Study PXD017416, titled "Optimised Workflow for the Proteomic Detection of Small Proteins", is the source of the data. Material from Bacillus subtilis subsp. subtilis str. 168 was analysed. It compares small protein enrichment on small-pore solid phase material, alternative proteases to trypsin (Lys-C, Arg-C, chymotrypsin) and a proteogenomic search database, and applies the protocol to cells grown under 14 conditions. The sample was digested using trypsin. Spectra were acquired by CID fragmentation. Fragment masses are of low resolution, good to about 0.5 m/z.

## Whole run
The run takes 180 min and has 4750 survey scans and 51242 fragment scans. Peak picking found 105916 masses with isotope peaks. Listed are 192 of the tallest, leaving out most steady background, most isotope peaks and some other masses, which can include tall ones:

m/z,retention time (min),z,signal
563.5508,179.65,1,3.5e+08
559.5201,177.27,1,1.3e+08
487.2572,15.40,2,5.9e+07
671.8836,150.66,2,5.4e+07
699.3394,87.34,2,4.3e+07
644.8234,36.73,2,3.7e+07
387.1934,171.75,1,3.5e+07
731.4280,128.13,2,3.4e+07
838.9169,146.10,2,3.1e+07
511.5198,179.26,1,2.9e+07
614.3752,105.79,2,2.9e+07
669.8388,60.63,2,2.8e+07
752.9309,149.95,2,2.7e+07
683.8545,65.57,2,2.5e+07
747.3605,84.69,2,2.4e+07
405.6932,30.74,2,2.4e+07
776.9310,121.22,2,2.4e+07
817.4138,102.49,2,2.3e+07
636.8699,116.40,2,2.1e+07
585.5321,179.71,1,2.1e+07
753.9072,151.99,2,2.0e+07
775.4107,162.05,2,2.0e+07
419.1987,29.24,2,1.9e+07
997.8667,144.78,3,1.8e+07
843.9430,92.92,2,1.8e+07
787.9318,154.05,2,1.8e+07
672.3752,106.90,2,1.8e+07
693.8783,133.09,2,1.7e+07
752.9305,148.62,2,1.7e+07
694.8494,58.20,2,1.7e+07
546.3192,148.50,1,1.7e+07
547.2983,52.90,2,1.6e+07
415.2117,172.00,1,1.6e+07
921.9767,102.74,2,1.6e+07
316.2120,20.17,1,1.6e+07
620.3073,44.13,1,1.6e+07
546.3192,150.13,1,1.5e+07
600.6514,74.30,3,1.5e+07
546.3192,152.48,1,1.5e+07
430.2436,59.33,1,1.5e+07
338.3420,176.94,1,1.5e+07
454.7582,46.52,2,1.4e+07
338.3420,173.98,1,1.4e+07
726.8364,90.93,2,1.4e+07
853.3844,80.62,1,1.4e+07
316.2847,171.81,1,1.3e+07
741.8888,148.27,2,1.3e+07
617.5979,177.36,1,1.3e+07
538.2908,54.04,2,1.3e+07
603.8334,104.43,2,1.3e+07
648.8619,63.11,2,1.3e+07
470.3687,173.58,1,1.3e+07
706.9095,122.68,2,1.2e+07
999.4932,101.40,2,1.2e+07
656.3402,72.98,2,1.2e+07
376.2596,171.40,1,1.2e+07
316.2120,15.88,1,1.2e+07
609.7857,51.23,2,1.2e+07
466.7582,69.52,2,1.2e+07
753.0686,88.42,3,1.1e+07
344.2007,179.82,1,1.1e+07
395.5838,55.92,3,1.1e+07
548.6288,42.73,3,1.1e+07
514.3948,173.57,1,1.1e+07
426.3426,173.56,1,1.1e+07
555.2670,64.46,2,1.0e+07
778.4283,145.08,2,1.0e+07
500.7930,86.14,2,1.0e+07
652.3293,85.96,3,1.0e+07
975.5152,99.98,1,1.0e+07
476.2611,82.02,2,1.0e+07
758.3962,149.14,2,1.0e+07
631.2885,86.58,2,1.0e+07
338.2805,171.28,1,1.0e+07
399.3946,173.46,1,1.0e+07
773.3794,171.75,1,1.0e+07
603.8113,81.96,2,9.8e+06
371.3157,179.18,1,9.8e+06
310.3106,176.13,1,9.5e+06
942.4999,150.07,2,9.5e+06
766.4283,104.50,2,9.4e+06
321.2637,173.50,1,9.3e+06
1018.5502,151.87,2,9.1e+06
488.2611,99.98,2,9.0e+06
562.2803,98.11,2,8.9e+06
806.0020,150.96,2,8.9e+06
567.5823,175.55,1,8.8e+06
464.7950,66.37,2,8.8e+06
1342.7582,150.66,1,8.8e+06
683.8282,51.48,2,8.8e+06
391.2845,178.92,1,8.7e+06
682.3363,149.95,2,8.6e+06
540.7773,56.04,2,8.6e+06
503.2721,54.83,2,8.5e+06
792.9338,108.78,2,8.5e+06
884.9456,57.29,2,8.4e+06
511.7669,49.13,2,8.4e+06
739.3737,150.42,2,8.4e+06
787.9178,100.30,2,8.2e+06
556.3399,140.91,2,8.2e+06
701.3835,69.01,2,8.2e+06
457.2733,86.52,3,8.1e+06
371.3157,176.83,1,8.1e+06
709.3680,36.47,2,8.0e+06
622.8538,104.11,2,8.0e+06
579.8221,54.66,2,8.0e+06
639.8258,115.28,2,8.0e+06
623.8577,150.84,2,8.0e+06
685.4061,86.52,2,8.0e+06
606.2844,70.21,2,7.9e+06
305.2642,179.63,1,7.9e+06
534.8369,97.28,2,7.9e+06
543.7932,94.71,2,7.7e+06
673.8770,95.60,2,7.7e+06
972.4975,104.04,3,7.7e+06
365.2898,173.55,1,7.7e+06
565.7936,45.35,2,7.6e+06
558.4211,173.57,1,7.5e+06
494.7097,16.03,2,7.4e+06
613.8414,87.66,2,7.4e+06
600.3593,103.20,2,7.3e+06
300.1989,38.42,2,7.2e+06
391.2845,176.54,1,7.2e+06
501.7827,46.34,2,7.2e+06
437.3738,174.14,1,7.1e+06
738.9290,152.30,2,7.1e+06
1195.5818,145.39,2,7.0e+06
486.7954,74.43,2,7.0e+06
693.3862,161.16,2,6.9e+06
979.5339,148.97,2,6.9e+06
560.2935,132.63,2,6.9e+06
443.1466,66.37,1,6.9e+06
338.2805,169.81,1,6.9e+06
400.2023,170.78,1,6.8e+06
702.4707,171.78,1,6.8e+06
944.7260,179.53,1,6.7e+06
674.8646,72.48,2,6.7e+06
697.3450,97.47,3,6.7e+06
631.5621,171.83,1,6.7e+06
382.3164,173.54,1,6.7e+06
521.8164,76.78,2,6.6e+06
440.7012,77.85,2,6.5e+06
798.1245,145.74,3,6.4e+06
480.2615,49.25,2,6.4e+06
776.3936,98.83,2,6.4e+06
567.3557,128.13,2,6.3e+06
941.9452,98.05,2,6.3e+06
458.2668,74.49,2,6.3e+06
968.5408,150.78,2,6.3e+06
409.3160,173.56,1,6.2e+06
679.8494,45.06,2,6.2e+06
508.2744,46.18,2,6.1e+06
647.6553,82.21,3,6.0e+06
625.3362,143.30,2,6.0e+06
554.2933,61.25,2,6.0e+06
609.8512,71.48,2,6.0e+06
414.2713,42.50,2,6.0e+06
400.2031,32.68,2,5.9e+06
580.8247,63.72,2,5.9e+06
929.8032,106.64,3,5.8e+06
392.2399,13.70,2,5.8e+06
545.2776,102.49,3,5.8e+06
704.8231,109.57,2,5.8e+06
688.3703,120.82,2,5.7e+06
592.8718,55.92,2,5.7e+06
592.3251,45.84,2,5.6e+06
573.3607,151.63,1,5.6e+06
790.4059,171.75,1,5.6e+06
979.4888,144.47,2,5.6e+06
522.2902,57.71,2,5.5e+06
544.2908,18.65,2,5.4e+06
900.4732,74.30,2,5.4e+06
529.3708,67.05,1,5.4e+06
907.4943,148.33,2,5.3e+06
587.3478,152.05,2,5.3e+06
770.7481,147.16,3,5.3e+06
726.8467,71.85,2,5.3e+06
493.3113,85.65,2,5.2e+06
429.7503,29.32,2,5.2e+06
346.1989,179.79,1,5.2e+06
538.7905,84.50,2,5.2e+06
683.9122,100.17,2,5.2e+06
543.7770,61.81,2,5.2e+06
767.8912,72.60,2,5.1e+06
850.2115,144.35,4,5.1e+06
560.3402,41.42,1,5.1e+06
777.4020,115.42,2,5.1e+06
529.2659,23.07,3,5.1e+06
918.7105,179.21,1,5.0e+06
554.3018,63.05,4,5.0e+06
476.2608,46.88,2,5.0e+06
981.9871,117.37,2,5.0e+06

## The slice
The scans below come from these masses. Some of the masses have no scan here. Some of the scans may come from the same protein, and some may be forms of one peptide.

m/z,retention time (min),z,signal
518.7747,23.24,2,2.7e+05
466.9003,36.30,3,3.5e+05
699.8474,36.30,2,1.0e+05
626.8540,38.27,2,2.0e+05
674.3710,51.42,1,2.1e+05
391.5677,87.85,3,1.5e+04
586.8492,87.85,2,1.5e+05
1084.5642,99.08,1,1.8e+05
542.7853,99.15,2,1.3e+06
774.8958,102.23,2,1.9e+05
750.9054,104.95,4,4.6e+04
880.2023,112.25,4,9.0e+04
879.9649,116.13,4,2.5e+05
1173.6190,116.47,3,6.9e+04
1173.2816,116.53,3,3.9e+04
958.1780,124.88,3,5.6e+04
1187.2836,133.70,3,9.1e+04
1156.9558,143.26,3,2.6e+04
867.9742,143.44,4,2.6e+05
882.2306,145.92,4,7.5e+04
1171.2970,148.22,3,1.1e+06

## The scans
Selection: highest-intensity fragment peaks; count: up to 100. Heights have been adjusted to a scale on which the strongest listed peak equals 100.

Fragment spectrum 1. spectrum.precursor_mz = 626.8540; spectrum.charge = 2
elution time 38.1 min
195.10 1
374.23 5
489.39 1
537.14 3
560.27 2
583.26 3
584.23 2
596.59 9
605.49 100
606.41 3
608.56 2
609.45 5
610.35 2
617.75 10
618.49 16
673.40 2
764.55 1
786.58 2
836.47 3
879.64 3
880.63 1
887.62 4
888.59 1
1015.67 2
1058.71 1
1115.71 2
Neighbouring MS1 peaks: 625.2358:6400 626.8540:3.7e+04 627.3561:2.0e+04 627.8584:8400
Possible sequences: {"HGK(carb)TIIADGGIK": "tentative, 50%", "(carb)-HGKTIIADGGIK": "tentative, 40%"}
These differ only in where the modification sits.
From: Inosine-5'-monophosphate dehydrogenase (guaB, P21879)
Annotation for the leading candidate: 374.23 is y4; 489.39 is y5; 560.27 is y6; 617.75 is prec-H2O++; 673.40 is y7; 764.55 is b7; 879.64 is b8; 880.63 is b8 isotope; 887.62 is y9; 888.59 is y9 isotope

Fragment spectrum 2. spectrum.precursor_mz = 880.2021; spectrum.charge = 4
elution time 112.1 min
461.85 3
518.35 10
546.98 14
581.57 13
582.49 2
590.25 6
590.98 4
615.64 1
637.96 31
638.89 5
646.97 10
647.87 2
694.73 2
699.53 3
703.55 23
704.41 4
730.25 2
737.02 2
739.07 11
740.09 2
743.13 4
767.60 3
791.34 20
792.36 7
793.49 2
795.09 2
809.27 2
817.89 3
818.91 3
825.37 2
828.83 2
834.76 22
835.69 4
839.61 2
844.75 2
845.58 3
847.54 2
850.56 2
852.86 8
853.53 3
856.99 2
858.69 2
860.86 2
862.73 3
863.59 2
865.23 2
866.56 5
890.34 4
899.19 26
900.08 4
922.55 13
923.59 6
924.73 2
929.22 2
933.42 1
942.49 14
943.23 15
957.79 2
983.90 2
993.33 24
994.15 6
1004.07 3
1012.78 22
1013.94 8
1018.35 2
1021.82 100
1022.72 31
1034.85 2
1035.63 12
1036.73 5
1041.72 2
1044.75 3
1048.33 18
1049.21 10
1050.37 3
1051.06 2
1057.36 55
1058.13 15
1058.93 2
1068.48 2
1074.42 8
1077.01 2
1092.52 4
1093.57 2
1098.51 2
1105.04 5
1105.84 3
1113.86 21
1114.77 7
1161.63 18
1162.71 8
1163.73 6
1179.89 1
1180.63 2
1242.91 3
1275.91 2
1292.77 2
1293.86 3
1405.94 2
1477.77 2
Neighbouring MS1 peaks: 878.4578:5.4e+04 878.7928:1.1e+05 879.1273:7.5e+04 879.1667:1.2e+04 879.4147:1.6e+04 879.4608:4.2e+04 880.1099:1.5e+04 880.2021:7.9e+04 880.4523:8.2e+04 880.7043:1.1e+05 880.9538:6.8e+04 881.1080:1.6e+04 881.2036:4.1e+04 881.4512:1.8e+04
Possible sequences: {"(carb)-ALAAGGHAVMLGSLLAGTSESPGETEIYQGRRFK": "speculative, 30%"}
From: Inosine-5'-monophosphate dehydrogenase (guaB, P21879), if the peptide is right
Annotation: 518.35 is b11++; 546.98 is b12++; 637.96 is b14-H2O++; 646.97 is b14++; 703.55 is b15++; 739.07 is b16++; 767.60 is b17++; 791.34 is b9 or y6; 834.76 is y14++; 899.19 is y15++; 922.55 is b10; 923.59 is b10 isotope; 942.49 is y16++; 993.33 is y17++; 1021.82 is y18++; 1035.63 is b11; 1036.73 is b11 isotope; 1057.36 is y19++; 1092.52 is b12; 1093.57 is b12 isotope; 1113.86 is y20++; 1161.63 is b25++ or b13-H2O

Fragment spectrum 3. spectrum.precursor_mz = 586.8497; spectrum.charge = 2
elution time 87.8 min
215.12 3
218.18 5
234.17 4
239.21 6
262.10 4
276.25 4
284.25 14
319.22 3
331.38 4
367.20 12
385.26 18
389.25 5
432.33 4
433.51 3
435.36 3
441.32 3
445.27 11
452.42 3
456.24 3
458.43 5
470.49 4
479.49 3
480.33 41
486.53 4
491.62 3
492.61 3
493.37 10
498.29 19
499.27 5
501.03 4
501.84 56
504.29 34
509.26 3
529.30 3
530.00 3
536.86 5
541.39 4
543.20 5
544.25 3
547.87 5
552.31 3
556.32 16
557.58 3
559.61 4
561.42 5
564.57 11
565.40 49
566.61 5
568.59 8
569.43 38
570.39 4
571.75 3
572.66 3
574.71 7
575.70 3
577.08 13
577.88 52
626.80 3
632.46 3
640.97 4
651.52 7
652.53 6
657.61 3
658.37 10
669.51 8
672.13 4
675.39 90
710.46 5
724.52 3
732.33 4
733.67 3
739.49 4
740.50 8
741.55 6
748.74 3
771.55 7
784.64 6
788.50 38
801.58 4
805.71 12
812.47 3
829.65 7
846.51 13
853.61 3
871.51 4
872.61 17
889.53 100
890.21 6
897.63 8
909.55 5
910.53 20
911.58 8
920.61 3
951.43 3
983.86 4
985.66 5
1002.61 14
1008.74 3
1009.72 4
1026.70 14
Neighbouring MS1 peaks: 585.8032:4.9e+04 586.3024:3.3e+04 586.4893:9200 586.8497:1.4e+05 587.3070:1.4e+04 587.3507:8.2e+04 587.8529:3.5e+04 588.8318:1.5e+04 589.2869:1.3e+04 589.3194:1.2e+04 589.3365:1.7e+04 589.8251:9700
Possible sequences: {"GLITIK(carb)DIEK": "good, 90%"}
From: Inosine-5'-monophosphate dehydrogenase (guaB, P21879)
Annotation: 276.25 is y2; 284.25 is b3; 367.20 is b4-H2O; 385.26 is b4; 389.25 is y3; 445.27 is y7++; 480.33 is b5-H2O; 498.29 is b5; 499.27 is b5 isotope; 501.84 is y8++; 504.29 is y4; 577.88 is prec-H2O++; 651.52 is b6-H2O; 658.37 is y5-NH3; 669.51 is b6; 675.39 is y5; 788.50 is y6; 871.51 is y7-H2O; 889.53 is y7; 897.63 is b8; 1002.61 is y8; 1026.70 is b9

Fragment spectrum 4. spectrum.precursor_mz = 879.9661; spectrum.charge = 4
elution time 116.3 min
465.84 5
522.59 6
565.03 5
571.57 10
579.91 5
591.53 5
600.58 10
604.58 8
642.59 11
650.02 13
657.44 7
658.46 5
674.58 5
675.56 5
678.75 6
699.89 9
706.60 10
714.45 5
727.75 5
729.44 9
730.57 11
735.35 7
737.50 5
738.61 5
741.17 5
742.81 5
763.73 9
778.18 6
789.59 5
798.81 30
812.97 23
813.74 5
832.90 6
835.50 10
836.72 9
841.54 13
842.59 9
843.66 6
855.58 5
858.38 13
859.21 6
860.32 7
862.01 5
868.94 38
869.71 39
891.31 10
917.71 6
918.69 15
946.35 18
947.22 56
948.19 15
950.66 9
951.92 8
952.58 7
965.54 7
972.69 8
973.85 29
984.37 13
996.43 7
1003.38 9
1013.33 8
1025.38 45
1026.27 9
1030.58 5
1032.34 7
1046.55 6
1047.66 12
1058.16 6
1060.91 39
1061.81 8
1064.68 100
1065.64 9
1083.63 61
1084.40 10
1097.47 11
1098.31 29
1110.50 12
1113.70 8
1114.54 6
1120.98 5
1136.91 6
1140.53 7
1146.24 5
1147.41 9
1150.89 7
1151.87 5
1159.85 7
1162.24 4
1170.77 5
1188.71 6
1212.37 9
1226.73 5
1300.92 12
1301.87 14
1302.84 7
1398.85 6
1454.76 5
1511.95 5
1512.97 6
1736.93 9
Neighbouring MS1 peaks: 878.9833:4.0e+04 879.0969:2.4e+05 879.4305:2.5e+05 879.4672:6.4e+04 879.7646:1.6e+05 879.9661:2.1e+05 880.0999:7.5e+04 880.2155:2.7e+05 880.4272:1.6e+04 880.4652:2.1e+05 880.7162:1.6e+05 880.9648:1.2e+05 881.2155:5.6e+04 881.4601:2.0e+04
Possible sequences: {"VGIGPGSIC(cam)TTRVVAGVGVPQITAIYDC(cam)ATEARK": "firm, 99%"}
From: Inosine-5'-monophosphate dehydrogenase (guaB, P21879)
Annotation: 600.58 is b12++; 650.02 is b13++; 657.44 is y6-H2O; 763.73 is b16++; 812.97 is b17++; 835.50 is y7; 841.54 is b9 or b18++; 868.94 is y15++; 891.31 is b19++; 918.69 is y16++; 946.35 is y26+++; 947.22 is y17++; 950.66 is y8; 996.43 is y18++; 1003.38 is b21++; 1025.38 is y19++; 1060.91 is y20++; 1064.68 is y30+++; 1083.63 is y31+++; 1110.50 is b23++ or y21++; 1146.24 is b24++; 1159.85 is y22++; 1226.73 is y10; 1398.85 is y12; 1736.93 is y15

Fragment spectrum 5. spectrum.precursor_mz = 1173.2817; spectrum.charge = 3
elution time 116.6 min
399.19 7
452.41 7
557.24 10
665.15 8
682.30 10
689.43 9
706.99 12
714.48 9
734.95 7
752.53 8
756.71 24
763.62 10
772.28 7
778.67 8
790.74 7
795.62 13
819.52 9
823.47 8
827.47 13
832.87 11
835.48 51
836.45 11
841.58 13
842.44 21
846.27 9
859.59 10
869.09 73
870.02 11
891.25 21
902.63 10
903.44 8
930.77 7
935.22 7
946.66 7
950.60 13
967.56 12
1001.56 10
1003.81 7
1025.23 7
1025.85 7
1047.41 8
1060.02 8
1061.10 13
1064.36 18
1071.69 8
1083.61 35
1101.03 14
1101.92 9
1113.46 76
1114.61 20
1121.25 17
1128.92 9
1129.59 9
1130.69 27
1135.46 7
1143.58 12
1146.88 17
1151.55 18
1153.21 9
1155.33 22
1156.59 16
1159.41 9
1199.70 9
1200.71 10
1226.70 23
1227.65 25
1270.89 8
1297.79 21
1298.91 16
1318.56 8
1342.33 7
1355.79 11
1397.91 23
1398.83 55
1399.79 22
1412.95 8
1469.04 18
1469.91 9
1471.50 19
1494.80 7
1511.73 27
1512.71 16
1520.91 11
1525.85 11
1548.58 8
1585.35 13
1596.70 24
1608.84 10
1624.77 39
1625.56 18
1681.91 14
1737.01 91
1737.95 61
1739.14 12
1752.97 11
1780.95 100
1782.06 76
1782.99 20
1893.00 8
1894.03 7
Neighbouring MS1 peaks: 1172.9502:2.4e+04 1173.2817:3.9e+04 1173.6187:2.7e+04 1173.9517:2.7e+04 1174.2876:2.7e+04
Possible sequences: {"VGIGPGSIC(cam)TTRVVAGVGVPQITAIYDC(cam)ATEARK as its M+1 isotope": "good, 85%"}
From: Inosine-5'-monophosphate dehydrogenase (guaB, P21879)
Annotation: 665.15 is y18+++; 756.71 is y13++; 763.62 is b16++; 823.47 is b9-H2O; 835.48 is y7; 836.45 is y7 isotope; 841.58 is b9 or b18++; 869.09 is y15++; 891.25 is b19++; 930.77 is b20-H2O++; 950.60 is y8; 1003.81 is b21++; 1025.23 is y19++; 1083.61 is y31+++; 1113.46 is y9; 1114.61 is y9 isotope; 1121.25 is y32+++; 1199.70 is b12; 1226.70 is y10; 1270.89 is a13; 1297.79 is y11; 1397.91 is b14; 1398.83 is y12; 1399.79 is y12 isotope; 1412.95 is b28-H2O++; 1469.04 is b15; 1469.91 is b15 isotope; 1494.80 is y13-NH3; 1511.73 is y13; 1512.71 is y13 isotope; 1525.85 is b16; 1624.77 is y31++; 1681.91 is b18; 1737.01 is y15; 1737.95 is y15 isotope; 1780.95 is b19; 1782.06 is b19 isotope; 1893.00 is y17; 1894.03 is y17 isotope

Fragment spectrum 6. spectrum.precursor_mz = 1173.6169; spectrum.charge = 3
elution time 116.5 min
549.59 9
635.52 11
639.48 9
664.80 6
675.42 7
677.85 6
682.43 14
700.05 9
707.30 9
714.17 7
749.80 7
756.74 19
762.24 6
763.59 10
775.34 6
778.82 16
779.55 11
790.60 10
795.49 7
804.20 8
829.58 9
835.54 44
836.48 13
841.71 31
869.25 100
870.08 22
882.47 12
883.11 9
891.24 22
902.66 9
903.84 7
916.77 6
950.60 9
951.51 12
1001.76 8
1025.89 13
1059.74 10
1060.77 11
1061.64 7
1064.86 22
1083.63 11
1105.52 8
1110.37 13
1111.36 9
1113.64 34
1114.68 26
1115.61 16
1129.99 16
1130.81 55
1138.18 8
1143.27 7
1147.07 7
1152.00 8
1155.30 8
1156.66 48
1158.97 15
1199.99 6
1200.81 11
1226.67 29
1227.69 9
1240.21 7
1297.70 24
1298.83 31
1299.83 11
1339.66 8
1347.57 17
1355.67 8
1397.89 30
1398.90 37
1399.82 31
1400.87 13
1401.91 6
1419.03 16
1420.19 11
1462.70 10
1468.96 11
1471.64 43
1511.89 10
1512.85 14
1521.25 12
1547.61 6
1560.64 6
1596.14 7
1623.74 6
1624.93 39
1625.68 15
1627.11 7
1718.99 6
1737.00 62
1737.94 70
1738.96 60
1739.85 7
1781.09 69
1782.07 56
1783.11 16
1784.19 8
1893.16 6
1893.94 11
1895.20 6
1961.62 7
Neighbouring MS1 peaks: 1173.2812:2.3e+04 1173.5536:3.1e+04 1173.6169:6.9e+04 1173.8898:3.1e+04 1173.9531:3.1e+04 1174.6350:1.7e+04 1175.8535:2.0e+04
Possible sequences: {"VGIGPGSIC(cam)TTRVVAGVGVPQITAIYDC(cam)ATEARK as its M+2 isotope": "fair, 80%", "VGIGPGSIC(cam)TTRVVAGVGVPQ(deam)ITAIYDC(cam)ATEARK as its M+1 isotope": "speculative, 15%"}
Deamidation and a 13C precursor both add about 1 Da.
From: Inosine-5'-monophosphate dehydrogenase (guaB, P21879)
Annotation for the leading candidate: 664.80 is y18+++; 675.42 is y6; 756.74 is y13++; 763.59 is b16++; 804.20 is b17-H2O++; 835.54 is y7; 836.48 is y7 isotope; 841.71 is b18++; 869.25 is y15++; 891.24 is b19++; 950.60 is y8; 1083.63 is y31+++; 1110.37 is y21++; 1113.64 is y9; 1114.68 is y9 isotope; 1226.67 is y10; 1227.69 is y10 isotope; 1297.70 is y11; 1298.83 is b13; 1299.83 is b13 isotope; 1397.89 is b14; 1398.90 is y12; 1399.82 is y12 isotope; 1419.03 is y26++; 1468.96 is b15; 1511.89 is y13; 1547.61 is y29++; 1596.14 is y30++; 1718.99 is y15-H2O; 1737.00 is y15; 1737.94 is y15 isotope; 1781.09 is b19; 1782.07 is b19 isotope; 1893.16 is y17

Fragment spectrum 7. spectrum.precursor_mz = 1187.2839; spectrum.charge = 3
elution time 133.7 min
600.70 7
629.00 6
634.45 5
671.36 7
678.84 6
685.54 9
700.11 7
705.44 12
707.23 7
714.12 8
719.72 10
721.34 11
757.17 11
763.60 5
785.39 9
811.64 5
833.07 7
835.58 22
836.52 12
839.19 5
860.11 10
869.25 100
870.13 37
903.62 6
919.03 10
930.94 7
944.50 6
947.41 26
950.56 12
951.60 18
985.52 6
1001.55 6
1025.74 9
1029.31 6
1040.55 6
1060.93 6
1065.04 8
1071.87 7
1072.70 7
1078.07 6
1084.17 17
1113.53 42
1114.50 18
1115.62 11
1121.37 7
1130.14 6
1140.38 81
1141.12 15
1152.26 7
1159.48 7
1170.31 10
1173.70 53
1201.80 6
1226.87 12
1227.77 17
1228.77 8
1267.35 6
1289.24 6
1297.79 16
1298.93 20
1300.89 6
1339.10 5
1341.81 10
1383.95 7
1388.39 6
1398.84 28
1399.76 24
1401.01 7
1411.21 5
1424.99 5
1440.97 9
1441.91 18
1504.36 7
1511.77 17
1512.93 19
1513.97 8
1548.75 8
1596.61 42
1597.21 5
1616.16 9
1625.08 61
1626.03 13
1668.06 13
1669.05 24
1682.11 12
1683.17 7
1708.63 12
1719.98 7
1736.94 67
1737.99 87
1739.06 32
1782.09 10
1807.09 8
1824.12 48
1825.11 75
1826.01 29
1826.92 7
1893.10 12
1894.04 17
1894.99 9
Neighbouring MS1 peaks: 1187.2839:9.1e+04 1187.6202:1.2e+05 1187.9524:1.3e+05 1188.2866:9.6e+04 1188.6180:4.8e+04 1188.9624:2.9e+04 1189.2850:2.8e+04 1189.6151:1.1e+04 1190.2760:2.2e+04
Possible sequences: {"(carb)-VGIGPGSIC(cam)TTRVVAGVGVPQITAIYDC(cam)ATEARK": "speculative, 25%"}
From: Inosine-5'-monophosphate dehydrogenase (guaB, P21879), if the peptide is right
Annotation: 700.11 is y12++; 721.34 is b14++; 835.58 is y7; 836.52 is y7 isotope; 869.25 is y15++; 947.41 is y17++; 950.56 is y8; 985.52 is b10; 1060.93 is y20++; 1113.53 is y9; 1114.50 is y9 isotope; 1140.38 is y33+++; 1226.87 is y10; 1297.79 is y11; 1339.10 is y25++; 1341.81 is b13; 1398.84 is y12; 1399.76 is y12 isotope; 1440.97 is b14; 1511.77 is y13 or b15; 1668.06 is b17; 1719.98 is y15-NH3; 1736.94 is y15; 1737.99 is y15 isotope; 1824.12 is b19; 1893.10 is y17; 1894.04 is y17 isotope

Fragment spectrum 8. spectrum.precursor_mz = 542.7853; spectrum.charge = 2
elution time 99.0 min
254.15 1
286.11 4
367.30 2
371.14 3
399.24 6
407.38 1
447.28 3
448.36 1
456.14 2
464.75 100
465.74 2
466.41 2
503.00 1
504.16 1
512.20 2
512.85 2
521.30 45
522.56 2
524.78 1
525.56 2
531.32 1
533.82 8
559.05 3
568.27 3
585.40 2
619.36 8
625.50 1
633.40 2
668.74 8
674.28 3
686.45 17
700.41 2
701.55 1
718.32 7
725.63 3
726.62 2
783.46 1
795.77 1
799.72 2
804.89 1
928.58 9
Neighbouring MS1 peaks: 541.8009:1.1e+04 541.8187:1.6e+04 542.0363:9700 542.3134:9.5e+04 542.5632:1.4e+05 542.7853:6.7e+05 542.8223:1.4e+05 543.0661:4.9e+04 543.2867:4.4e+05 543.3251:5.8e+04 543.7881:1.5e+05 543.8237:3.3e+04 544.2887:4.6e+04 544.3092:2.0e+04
Possible sequences: {"(carb)-LPLVDDQNK": "good, 90%"}
From: Inosine-5'-monophosphate dehydrogenase (guaB, P21879)
Annotation: 367.30 is b3; 464.75 is y8++; 466.41 is b4; 533.82 is prec-H2O++; 619.36 is y5; 700.41 is y6-H2O; 701.55 is y6-H2O isotope; 718.32 is y6; 928.58 is y8

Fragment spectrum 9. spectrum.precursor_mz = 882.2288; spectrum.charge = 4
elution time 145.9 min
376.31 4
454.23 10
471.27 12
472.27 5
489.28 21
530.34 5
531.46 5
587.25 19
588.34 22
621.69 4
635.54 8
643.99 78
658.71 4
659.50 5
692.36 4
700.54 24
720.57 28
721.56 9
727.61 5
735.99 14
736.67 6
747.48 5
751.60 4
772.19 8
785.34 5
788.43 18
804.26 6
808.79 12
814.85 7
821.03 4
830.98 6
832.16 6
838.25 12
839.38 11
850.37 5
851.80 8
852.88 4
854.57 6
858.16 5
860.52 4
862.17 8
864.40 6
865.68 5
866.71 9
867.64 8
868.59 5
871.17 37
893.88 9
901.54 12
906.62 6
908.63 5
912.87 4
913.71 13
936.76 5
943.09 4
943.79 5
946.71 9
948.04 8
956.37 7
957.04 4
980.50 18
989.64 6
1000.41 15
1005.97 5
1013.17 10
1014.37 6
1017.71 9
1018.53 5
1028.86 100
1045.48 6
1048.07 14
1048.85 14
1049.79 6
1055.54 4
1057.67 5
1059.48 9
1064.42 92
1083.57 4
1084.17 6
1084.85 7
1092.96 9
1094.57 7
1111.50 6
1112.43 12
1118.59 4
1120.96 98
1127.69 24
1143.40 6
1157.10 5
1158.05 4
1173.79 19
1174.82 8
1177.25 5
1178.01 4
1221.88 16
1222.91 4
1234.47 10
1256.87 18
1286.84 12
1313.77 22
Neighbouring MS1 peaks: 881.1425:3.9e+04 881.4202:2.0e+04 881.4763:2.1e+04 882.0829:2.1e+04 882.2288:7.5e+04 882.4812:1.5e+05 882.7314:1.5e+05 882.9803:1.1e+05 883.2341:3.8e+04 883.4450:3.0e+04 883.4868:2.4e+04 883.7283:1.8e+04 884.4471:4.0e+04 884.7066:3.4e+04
Possible sequences: {"(cam)-IRETYPELNIIAGNVATAEATRALIEAGADVVK": "tentative, 40%", "IRE(cam)TYPELNIIAGNVATAEATRALIEAGADVVK": "speculative, 5%"}
These differ only in where the modification sits.
From: Inosine-5'-monophosphate dehydrogenase (guaB, P21879), if the peptide is right
Annotation for the leading candidate: 588.34 is y6; 643.99 is b10++; 659.50 is y7; 700.54 is b11++; 720.57 is b5; 721.56 is b5 isotope; 735.99 is b12++; 772.19 is y15++; 788.43 is y8; 858.16 is y17++; 871.17 is b15++; 893.88 is y18++; 901.54 is y9; 906.62 is b16++; 913.71 is b25+++; 943.09 is y19++; 946.71 is b7; 980.50 is b27+++; 1000.41 is y20++; 1028.86 is y21++; 1059.48 is b8; 1064.42 is y22++; 1092.96 is b20++; 1120.96 is y23++; 1127.69 is b32+++; 1173.79 is b9; 1174.82 is b9 isotope; 1177.25 is y24++; 1234.47 is y25++; 1256.87 is b23++; 1286.84 is b10

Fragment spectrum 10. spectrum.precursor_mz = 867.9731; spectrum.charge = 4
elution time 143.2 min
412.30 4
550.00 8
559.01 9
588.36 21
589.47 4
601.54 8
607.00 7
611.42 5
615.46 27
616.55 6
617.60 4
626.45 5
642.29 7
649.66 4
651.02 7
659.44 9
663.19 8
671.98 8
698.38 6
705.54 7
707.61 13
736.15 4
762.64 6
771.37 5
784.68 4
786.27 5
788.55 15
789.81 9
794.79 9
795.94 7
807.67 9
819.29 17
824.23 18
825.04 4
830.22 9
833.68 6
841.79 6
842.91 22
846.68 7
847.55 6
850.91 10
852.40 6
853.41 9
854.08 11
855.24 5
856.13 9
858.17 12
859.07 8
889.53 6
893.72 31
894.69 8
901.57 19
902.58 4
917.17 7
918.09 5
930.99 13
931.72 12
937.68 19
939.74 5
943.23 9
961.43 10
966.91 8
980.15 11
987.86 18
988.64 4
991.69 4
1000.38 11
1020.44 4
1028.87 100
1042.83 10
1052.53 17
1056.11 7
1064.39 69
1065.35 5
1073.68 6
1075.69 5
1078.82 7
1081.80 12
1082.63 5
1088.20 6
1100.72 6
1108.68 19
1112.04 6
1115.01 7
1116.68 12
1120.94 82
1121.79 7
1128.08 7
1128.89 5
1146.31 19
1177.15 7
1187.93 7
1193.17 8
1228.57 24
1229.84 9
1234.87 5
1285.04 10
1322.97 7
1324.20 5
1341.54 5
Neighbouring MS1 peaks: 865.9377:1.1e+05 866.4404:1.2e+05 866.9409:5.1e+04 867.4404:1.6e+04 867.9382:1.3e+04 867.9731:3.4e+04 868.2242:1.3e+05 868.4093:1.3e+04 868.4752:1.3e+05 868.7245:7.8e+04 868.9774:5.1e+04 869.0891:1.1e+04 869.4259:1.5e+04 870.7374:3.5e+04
Possible sequences: {"IRETYPELNIIAGNVATAEATRALIEAGADVVK": "firm, 99%"}
From: Inosine-5'-monophosphate dehydrogenase (guaB, P21879)
Annotation: 559.01 is b9++; 588.36 is y6; 589.47 is y6 isotope; 615.46 is b10++; 659.44 is y7; 671.98 is b11++ or y13++; 707.61 is b12++ or y14++; 788.55 is y8; 807.67 is y16++; 819.29 is b23+++; 858.17 is y17++; 889.53 is b7; 893.72 is y18++; 901.57 is y9; 902.58 is y9 isotope; 943.23 is y19++; 961.43 is b27+++; 1000.38 is y20++; 1028.87 is y21++ or b19++; 1064.39 is y22++ or b20++; 1108.68 is b32+++; 1116.68 is b9; 1120.94 is y23++; 1228.57 is b23++; 1229.84 is b10; 1285.04 is b24++

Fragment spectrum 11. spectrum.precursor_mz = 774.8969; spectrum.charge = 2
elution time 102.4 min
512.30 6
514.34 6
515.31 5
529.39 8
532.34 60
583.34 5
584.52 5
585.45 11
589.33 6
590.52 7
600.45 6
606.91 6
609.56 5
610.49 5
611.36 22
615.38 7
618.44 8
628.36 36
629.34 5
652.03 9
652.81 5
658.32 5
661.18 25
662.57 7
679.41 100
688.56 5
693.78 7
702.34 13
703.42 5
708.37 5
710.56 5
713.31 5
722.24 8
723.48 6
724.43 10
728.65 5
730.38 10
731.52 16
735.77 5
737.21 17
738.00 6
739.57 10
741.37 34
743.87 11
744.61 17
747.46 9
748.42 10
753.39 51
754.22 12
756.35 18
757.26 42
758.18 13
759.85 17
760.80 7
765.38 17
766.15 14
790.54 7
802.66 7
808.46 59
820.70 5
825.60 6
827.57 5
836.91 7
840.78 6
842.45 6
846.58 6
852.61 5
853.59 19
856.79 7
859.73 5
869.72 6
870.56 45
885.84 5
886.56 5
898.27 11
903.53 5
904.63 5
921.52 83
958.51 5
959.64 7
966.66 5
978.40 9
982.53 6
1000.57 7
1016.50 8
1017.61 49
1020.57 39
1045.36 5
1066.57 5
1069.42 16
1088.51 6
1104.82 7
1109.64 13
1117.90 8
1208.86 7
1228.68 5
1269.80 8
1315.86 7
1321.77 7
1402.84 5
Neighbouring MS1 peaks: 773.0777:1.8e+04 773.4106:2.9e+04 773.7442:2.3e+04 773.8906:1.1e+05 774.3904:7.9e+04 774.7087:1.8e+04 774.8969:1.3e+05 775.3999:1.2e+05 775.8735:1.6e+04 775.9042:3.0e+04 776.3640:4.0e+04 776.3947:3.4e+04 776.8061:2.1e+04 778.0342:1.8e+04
Possible sequences: {"DIEK(carb)VIEFPNSSK": "fair, 80%", "(carb)-DIEKVIEFPNSSK": "speculative, 10%"}
These differ only in where the modification sits.
From: Inosine-5'-monophosphate dehydrogenase (guaB, P21879)
Annotation for the leading candidate: 512.30 is b4-NH3; 514.34 is y5-H2O; 529.39 is b4; 532.34 is y5; 600.45 is a5; 611.36 is b5-NH3; 628.36 is b5; 629.34 is b5 isotope; 652.03 is y11-H2O++; 661.18 is y11++; 679.41 is y6; 724.43 is b6-NH3; 741.37 is b6; 808.46 is y7; 852.61 is b7-H2O; 870.56 is b7; 903.53 is y8-H2O; 921.52 is y8; 1000.57 is b8-NH3; 1017.61 is b8; 1020.57 is y9; 1228.68 is b10; 1315.86 is b11; 1402.84 is b12

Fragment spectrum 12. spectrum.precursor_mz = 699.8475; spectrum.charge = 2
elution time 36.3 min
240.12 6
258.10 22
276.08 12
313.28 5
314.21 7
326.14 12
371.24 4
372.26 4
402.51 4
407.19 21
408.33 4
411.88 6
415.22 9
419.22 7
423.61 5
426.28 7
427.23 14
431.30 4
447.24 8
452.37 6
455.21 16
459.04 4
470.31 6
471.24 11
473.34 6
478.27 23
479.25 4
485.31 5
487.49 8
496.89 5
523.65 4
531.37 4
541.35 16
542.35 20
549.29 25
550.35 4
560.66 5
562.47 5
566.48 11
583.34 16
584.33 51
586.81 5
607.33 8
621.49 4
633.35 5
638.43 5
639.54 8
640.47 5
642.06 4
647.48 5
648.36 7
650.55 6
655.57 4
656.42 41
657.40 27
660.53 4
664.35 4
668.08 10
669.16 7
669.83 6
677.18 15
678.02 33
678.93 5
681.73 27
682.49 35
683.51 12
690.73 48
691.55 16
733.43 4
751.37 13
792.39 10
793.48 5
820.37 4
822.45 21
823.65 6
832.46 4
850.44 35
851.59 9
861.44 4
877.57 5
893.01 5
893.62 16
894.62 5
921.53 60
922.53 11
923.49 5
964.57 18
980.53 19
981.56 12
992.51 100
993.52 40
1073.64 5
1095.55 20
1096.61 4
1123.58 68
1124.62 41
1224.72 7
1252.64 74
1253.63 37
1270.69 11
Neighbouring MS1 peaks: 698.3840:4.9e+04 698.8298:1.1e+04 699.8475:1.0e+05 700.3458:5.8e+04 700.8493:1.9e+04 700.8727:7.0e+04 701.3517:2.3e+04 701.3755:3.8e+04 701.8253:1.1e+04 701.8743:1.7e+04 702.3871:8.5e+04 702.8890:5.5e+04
Possible sequences: {"VYRGMGSVAAMEK": "firm, 99%"}
From: Inosine-5'-monophosphate dehydrogenase (guaB, P21879)
Annotation: 258.10 is y2-H2O; 276.08 is y2; 407.19 is y3; 408.33 is y3 isotope; 419.22 is b3; 478.27 is y4; 479.25 is y4 isotope; 531.37 is y5-H2O; 549.29 is y5; 550.35 is y5 isotope; 607.33 is b5; 648.36 is y6; 664.35 is b6; 690.73 is prec-H2O++; 733.43 is b7-H2O; 751.37 is b7; 792.39 is y8; 793.48 is y8 isotope; 822.45 is a8; 832.46 is b8-H2O; 850.44 is b8; 851.59 is b8 isotope; 921.53 is b9; 922.53 is b9 isotope; 964.57 is a10; 980.53 is y10; 981.56 is y10 isotope; 992.51 is b10; 993.52 is b10 isotope; 1095.55 is a11; 1123.58 is b11; 1124.62 is b11 isotope; 1252.64 is b12; 1253.63 is b12 isotope

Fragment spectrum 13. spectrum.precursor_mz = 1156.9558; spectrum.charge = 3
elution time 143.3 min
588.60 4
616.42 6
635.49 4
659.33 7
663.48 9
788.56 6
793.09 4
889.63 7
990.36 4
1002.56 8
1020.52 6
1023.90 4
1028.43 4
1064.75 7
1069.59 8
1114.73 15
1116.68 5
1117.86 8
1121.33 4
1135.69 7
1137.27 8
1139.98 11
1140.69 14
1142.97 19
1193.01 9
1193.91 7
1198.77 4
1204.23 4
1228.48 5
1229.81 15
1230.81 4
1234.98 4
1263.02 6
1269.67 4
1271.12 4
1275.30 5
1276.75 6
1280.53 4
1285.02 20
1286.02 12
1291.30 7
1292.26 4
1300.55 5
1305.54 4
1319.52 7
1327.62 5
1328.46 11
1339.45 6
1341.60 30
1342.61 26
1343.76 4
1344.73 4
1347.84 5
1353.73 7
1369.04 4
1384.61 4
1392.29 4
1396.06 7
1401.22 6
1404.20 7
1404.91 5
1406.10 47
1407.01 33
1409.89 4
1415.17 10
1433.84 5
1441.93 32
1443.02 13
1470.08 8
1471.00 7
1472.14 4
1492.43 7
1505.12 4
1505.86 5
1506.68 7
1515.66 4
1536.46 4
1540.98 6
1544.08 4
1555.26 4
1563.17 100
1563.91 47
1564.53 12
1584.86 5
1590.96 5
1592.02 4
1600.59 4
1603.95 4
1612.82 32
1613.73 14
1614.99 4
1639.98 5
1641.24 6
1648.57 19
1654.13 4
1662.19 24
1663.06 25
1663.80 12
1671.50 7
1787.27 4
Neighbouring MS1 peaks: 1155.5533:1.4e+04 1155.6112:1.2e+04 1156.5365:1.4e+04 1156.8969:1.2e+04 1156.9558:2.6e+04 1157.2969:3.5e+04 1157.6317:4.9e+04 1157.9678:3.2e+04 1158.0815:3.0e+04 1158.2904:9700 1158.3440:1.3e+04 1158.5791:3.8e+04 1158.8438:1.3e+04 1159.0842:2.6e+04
Possible sequences: {"IRETYPELNIIAGNVATAEATRALIEAGADVVK": "good, 90%"}
From: Inosine-5'-monophosphate dehydrogenase (guaB, P21879)
Annotation: 659.33 is y7; 1002.56 is b8; 1114.73 is b21++; 1193.01 is b22++; 1285.02 is b24++; 1341.60 is b25++; 1406.10 is b26++; 1470.08 is b28++; 1563.17 is b30++; 1584.86 is b14; 1612.82 is b31++; 1662.19 is b32++

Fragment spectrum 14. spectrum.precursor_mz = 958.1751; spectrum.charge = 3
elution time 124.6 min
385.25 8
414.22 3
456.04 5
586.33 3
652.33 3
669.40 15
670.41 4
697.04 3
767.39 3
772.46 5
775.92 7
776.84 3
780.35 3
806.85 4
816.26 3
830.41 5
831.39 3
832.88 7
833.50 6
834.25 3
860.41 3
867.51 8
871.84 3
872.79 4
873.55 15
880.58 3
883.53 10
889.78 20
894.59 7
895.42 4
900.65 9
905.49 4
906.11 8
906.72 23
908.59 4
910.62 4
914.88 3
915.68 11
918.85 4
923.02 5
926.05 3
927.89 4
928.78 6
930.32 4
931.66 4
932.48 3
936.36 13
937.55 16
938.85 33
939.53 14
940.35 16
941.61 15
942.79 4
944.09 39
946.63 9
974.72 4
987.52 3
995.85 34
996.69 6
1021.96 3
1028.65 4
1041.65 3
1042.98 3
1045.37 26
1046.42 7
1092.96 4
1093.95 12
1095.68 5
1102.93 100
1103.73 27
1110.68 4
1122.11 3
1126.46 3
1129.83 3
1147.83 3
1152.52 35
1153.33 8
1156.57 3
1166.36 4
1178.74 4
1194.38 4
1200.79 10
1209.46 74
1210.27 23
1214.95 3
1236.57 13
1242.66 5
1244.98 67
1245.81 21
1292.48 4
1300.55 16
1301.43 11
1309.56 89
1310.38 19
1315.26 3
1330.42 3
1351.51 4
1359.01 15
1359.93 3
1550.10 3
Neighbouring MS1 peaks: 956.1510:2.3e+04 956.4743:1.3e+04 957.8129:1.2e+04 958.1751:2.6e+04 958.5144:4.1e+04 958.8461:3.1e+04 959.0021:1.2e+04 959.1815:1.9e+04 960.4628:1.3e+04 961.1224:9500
Possible sequences: {"(carb)-LVEANVDVIVIDTAHGHSQGVLNTVTK": "good, 85%"}
From: Inosine-5'-monophosphate dehydrogenase (guaB, P21879)
Annotation: 385.25 is b3; 652.33 is b6-NH3; 669.40 is b6; 670.41 is b6 isotope; 832.88 is y16++; 873.55 is y25+++; 883.53 is b8; 889.78 is y17++; 938.85 is y18++; 941.61 is y9-H2O; 942.79 is y9-H2O isotope; 995.85 is y19++; 1028.65 is y10-H2O; 1045.37 is y20++; 1095.68 is b10; 1102.93 is y21++; 1152.52 is y22++; 1209.46 is y23++; 1244.98 is y24++; 1309.56 is y25++; 1359.01 is y26++

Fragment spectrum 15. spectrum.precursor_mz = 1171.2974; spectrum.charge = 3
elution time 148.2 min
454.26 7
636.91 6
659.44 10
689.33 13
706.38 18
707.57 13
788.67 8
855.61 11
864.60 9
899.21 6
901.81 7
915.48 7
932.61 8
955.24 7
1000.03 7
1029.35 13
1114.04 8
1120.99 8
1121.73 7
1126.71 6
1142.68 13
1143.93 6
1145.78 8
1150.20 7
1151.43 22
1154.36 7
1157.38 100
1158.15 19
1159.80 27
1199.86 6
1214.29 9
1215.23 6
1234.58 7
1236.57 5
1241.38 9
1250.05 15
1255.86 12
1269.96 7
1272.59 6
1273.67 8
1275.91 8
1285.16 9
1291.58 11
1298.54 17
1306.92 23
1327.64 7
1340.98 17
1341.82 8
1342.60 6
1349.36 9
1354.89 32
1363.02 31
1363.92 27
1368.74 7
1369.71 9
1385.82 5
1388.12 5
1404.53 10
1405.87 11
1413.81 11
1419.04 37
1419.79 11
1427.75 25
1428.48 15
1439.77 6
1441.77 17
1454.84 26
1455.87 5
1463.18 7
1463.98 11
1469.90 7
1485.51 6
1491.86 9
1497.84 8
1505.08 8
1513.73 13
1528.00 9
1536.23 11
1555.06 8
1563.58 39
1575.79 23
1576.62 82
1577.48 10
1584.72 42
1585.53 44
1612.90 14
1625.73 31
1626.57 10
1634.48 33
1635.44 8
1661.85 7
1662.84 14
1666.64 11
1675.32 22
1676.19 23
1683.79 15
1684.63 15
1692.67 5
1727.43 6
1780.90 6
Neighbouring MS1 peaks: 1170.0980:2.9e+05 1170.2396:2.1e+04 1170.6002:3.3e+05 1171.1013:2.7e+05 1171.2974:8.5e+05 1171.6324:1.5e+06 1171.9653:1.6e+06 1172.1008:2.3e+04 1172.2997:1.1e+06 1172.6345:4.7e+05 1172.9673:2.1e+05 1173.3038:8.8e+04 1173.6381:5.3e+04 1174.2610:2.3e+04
Relative to scan 10, this peptide measures about 43.01 Da heavier. Recurring here: that scan's y7, y20++ and y23++. Moved by the same mass, divided by the ion's charge: that scan's b7 to 932.61, b10 to 1272.59, b10++ to 636.91, b23++ to 1250.05.
Possible sequences: {"(carb)-IRETYPELNIIAGNVATAEATRALIEAGADVVK": "fair, 75%"}
From: Inosine-5'-monophosphate dehydrogenase (guaB, P21879), if the peptide is right
Annotation: 636.91 is b10++; 659.44 is y7; 689.33 is b5-NH3; 706.38 is b5; 915.48 is b7-NH3; 932.61 is b7; 1000.03 is y20++; 1120.99 is y23++; 1214.29 is b22++; 1250.05 is b23++; 1272.59 is b10; 1363.02 is b25++; 1368.74 is b11-NH3; 1385.82 is b11; 1413.81 is y14; 1427.75 is b26++; 1439.77 is b12-NH3; 1485.51 is y29++; 1513.73 is b13; 1536.23 is y30++; 1584.72 is b30++; 1683.79 is b32++; 1780.90 is b16-NH3

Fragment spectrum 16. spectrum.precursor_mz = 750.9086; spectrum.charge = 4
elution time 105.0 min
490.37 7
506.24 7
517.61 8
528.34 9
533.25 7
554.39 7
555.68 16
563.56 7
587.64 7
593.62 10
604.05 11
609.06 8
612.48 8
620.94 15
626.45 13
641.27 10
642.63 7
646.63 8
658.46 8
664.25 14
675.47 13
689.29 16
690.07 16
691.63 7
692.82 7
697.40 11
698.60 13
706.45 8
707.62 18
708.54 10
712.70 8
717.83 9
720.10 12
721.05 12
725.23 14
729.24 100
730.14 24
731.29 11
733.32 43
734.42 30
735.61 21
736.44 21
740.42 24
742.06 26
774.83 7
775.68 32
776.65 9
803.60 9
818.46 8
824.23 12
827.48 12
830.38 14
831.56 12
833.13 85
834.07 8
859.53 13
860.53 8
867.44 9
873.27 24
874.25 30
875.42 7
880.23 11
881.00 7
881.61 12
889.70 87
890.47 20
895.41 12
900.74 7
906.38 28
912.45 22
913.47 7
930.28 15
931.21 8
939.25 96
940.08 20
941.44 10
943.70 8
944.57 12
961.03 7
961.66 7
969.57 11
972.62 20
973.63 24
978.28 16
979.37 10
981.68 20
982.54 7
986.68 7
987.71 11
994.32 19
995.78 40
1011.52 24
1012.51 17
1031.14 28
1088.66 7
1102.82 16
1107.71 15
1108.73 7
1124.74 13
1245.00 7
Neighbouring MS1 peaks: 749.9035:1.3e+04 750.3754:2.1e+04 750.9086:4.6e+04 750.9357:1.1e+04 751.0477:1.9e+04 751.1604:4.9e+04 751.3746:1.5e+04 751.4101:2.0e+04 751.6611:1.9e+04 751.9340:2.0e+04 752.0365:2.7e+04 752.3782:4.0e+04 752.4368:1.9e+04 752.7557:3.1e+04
Compared with scan 14, this peptide measures about 128.10 Da heavier. Recurring here: scan 14's y16++, y17++, y18++, y19++, y21++ and y24++. Shifted by that mass: that scan's b8 to 1011.52 (b9 here).
Possible sequences: {"K(carb)LVEANVDVIVIDTAHGHSQGVLNTVTK": "tentative, 50%", "(carb)-KLVEANVDVIVIDTAHGHSQGVLNTVTK": "speculative, 25%"}
These differ only in where the modification sits.
From: Inosine-5'-monophosphate dehydrogenase (guaB, P21879), if the peptide is right
Annotation for the leading candidate: 506.24 is b9++; 612.48 is b11++; 675.47 is y6; 725.23 is y14++; 775.68 is y15++; 833.13 is y16++; 889.70 is y17++; 912.45 is b8; 913.47 is b8 isotope; 939.25 is y18++; 978.28 is b18++; 995.78 is y19++; 1011.52 is b9; 1012.51 is b9 isotope; 1102.82 is y21++; 1124.74 is b10; 1245.00 is y24++

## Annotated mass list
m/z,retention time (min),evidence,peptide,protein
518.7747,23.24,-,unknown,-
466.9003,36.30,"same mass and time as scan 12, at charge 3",VYRGMGSVAAMEK,guaB
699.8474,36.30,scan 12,VYRGMGSVAAMEK,guaB
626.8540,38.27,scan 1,HGK(carb)TIIADGGIK (site uncertain),guaB
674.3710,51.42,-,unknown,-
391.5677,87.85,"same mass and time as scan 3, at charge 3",GLITIK(carb)DIEK,guaB
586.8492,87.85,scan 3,GLITIK(carb)DIEK,guaB
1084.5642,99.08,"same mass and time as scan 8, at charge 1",(carb)-LPLVDDQNK,guaB
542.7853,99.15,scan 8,(carb)-LPLVDDQNK,guaB
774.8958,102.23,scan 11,DIEK(carb)VIEFPNSSK (site uncertain),guaB
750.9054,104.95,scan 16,K(carb)LVEANVDVIVIDTAHGHSQGVLNTVTK (uncertain),"guaB, if the peptide is right"
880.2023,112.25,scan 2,(carb)-ALAAGGHAVMLGSLLAGTSESPGETEIYQGRRFK (only a guess),"guaB, if the peptide is right"
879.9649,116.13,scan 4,VGIGPGSIC(cam)TTRVVAGVGVPQITAIYDC(cam)ATEARK,guaB
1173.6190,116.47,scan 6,VGIGPGSIC(cam)TTRVVAGVGVPQITAIYDC(cam)ATEARK as its M+2 isotope (uncertain),guaB
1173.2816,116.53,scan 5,VGIGPGSIC(cam)TTRVVAGVGVPQITAIYDC(cam)ATEARK as its M+1 isotope,guaB
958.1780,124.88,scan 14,(carb)-LVEANVDVIVIDTAHGHSQGVLNTVTK,guaB
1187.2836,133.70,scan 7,(carb)-VGIGPGSIC(cam)TTRVVAGVGVPQITAIYDC(cam)ATEARK (only a guess),"guaB, if the peptide is right"
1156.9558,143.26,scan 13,IRETYPELNIIAGNVATAEATRALIEAGADVVK,guaB
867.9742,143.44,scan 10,IRETYPELNIIAGNVATAEATRALIEAGADVVK,guaB
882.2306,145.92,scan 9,(cam)-IRETYPELNIIAGNVATAEATRALIEAGADVVK (only a guess),"guaB, if the peptide is right"
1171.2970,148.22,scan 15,(carb)-IRETYPELNIIAGNVATAEATRALIEAGADVVK (uncertain),"guaB, if the peptide is right"

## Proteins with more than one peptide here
- Scans 1, 3, 4, 5, 6, 8, 10, 11, 12, 13 and 14: 8 peptides of Inosine-5'-monophosphate dehydrogenase (guaB, P21879). These scans cover residues 186-194, 197-215, 240-345 and 387-399 of its 488 residues. Scans 2, 7, 9, 15 and 16 may belong here too.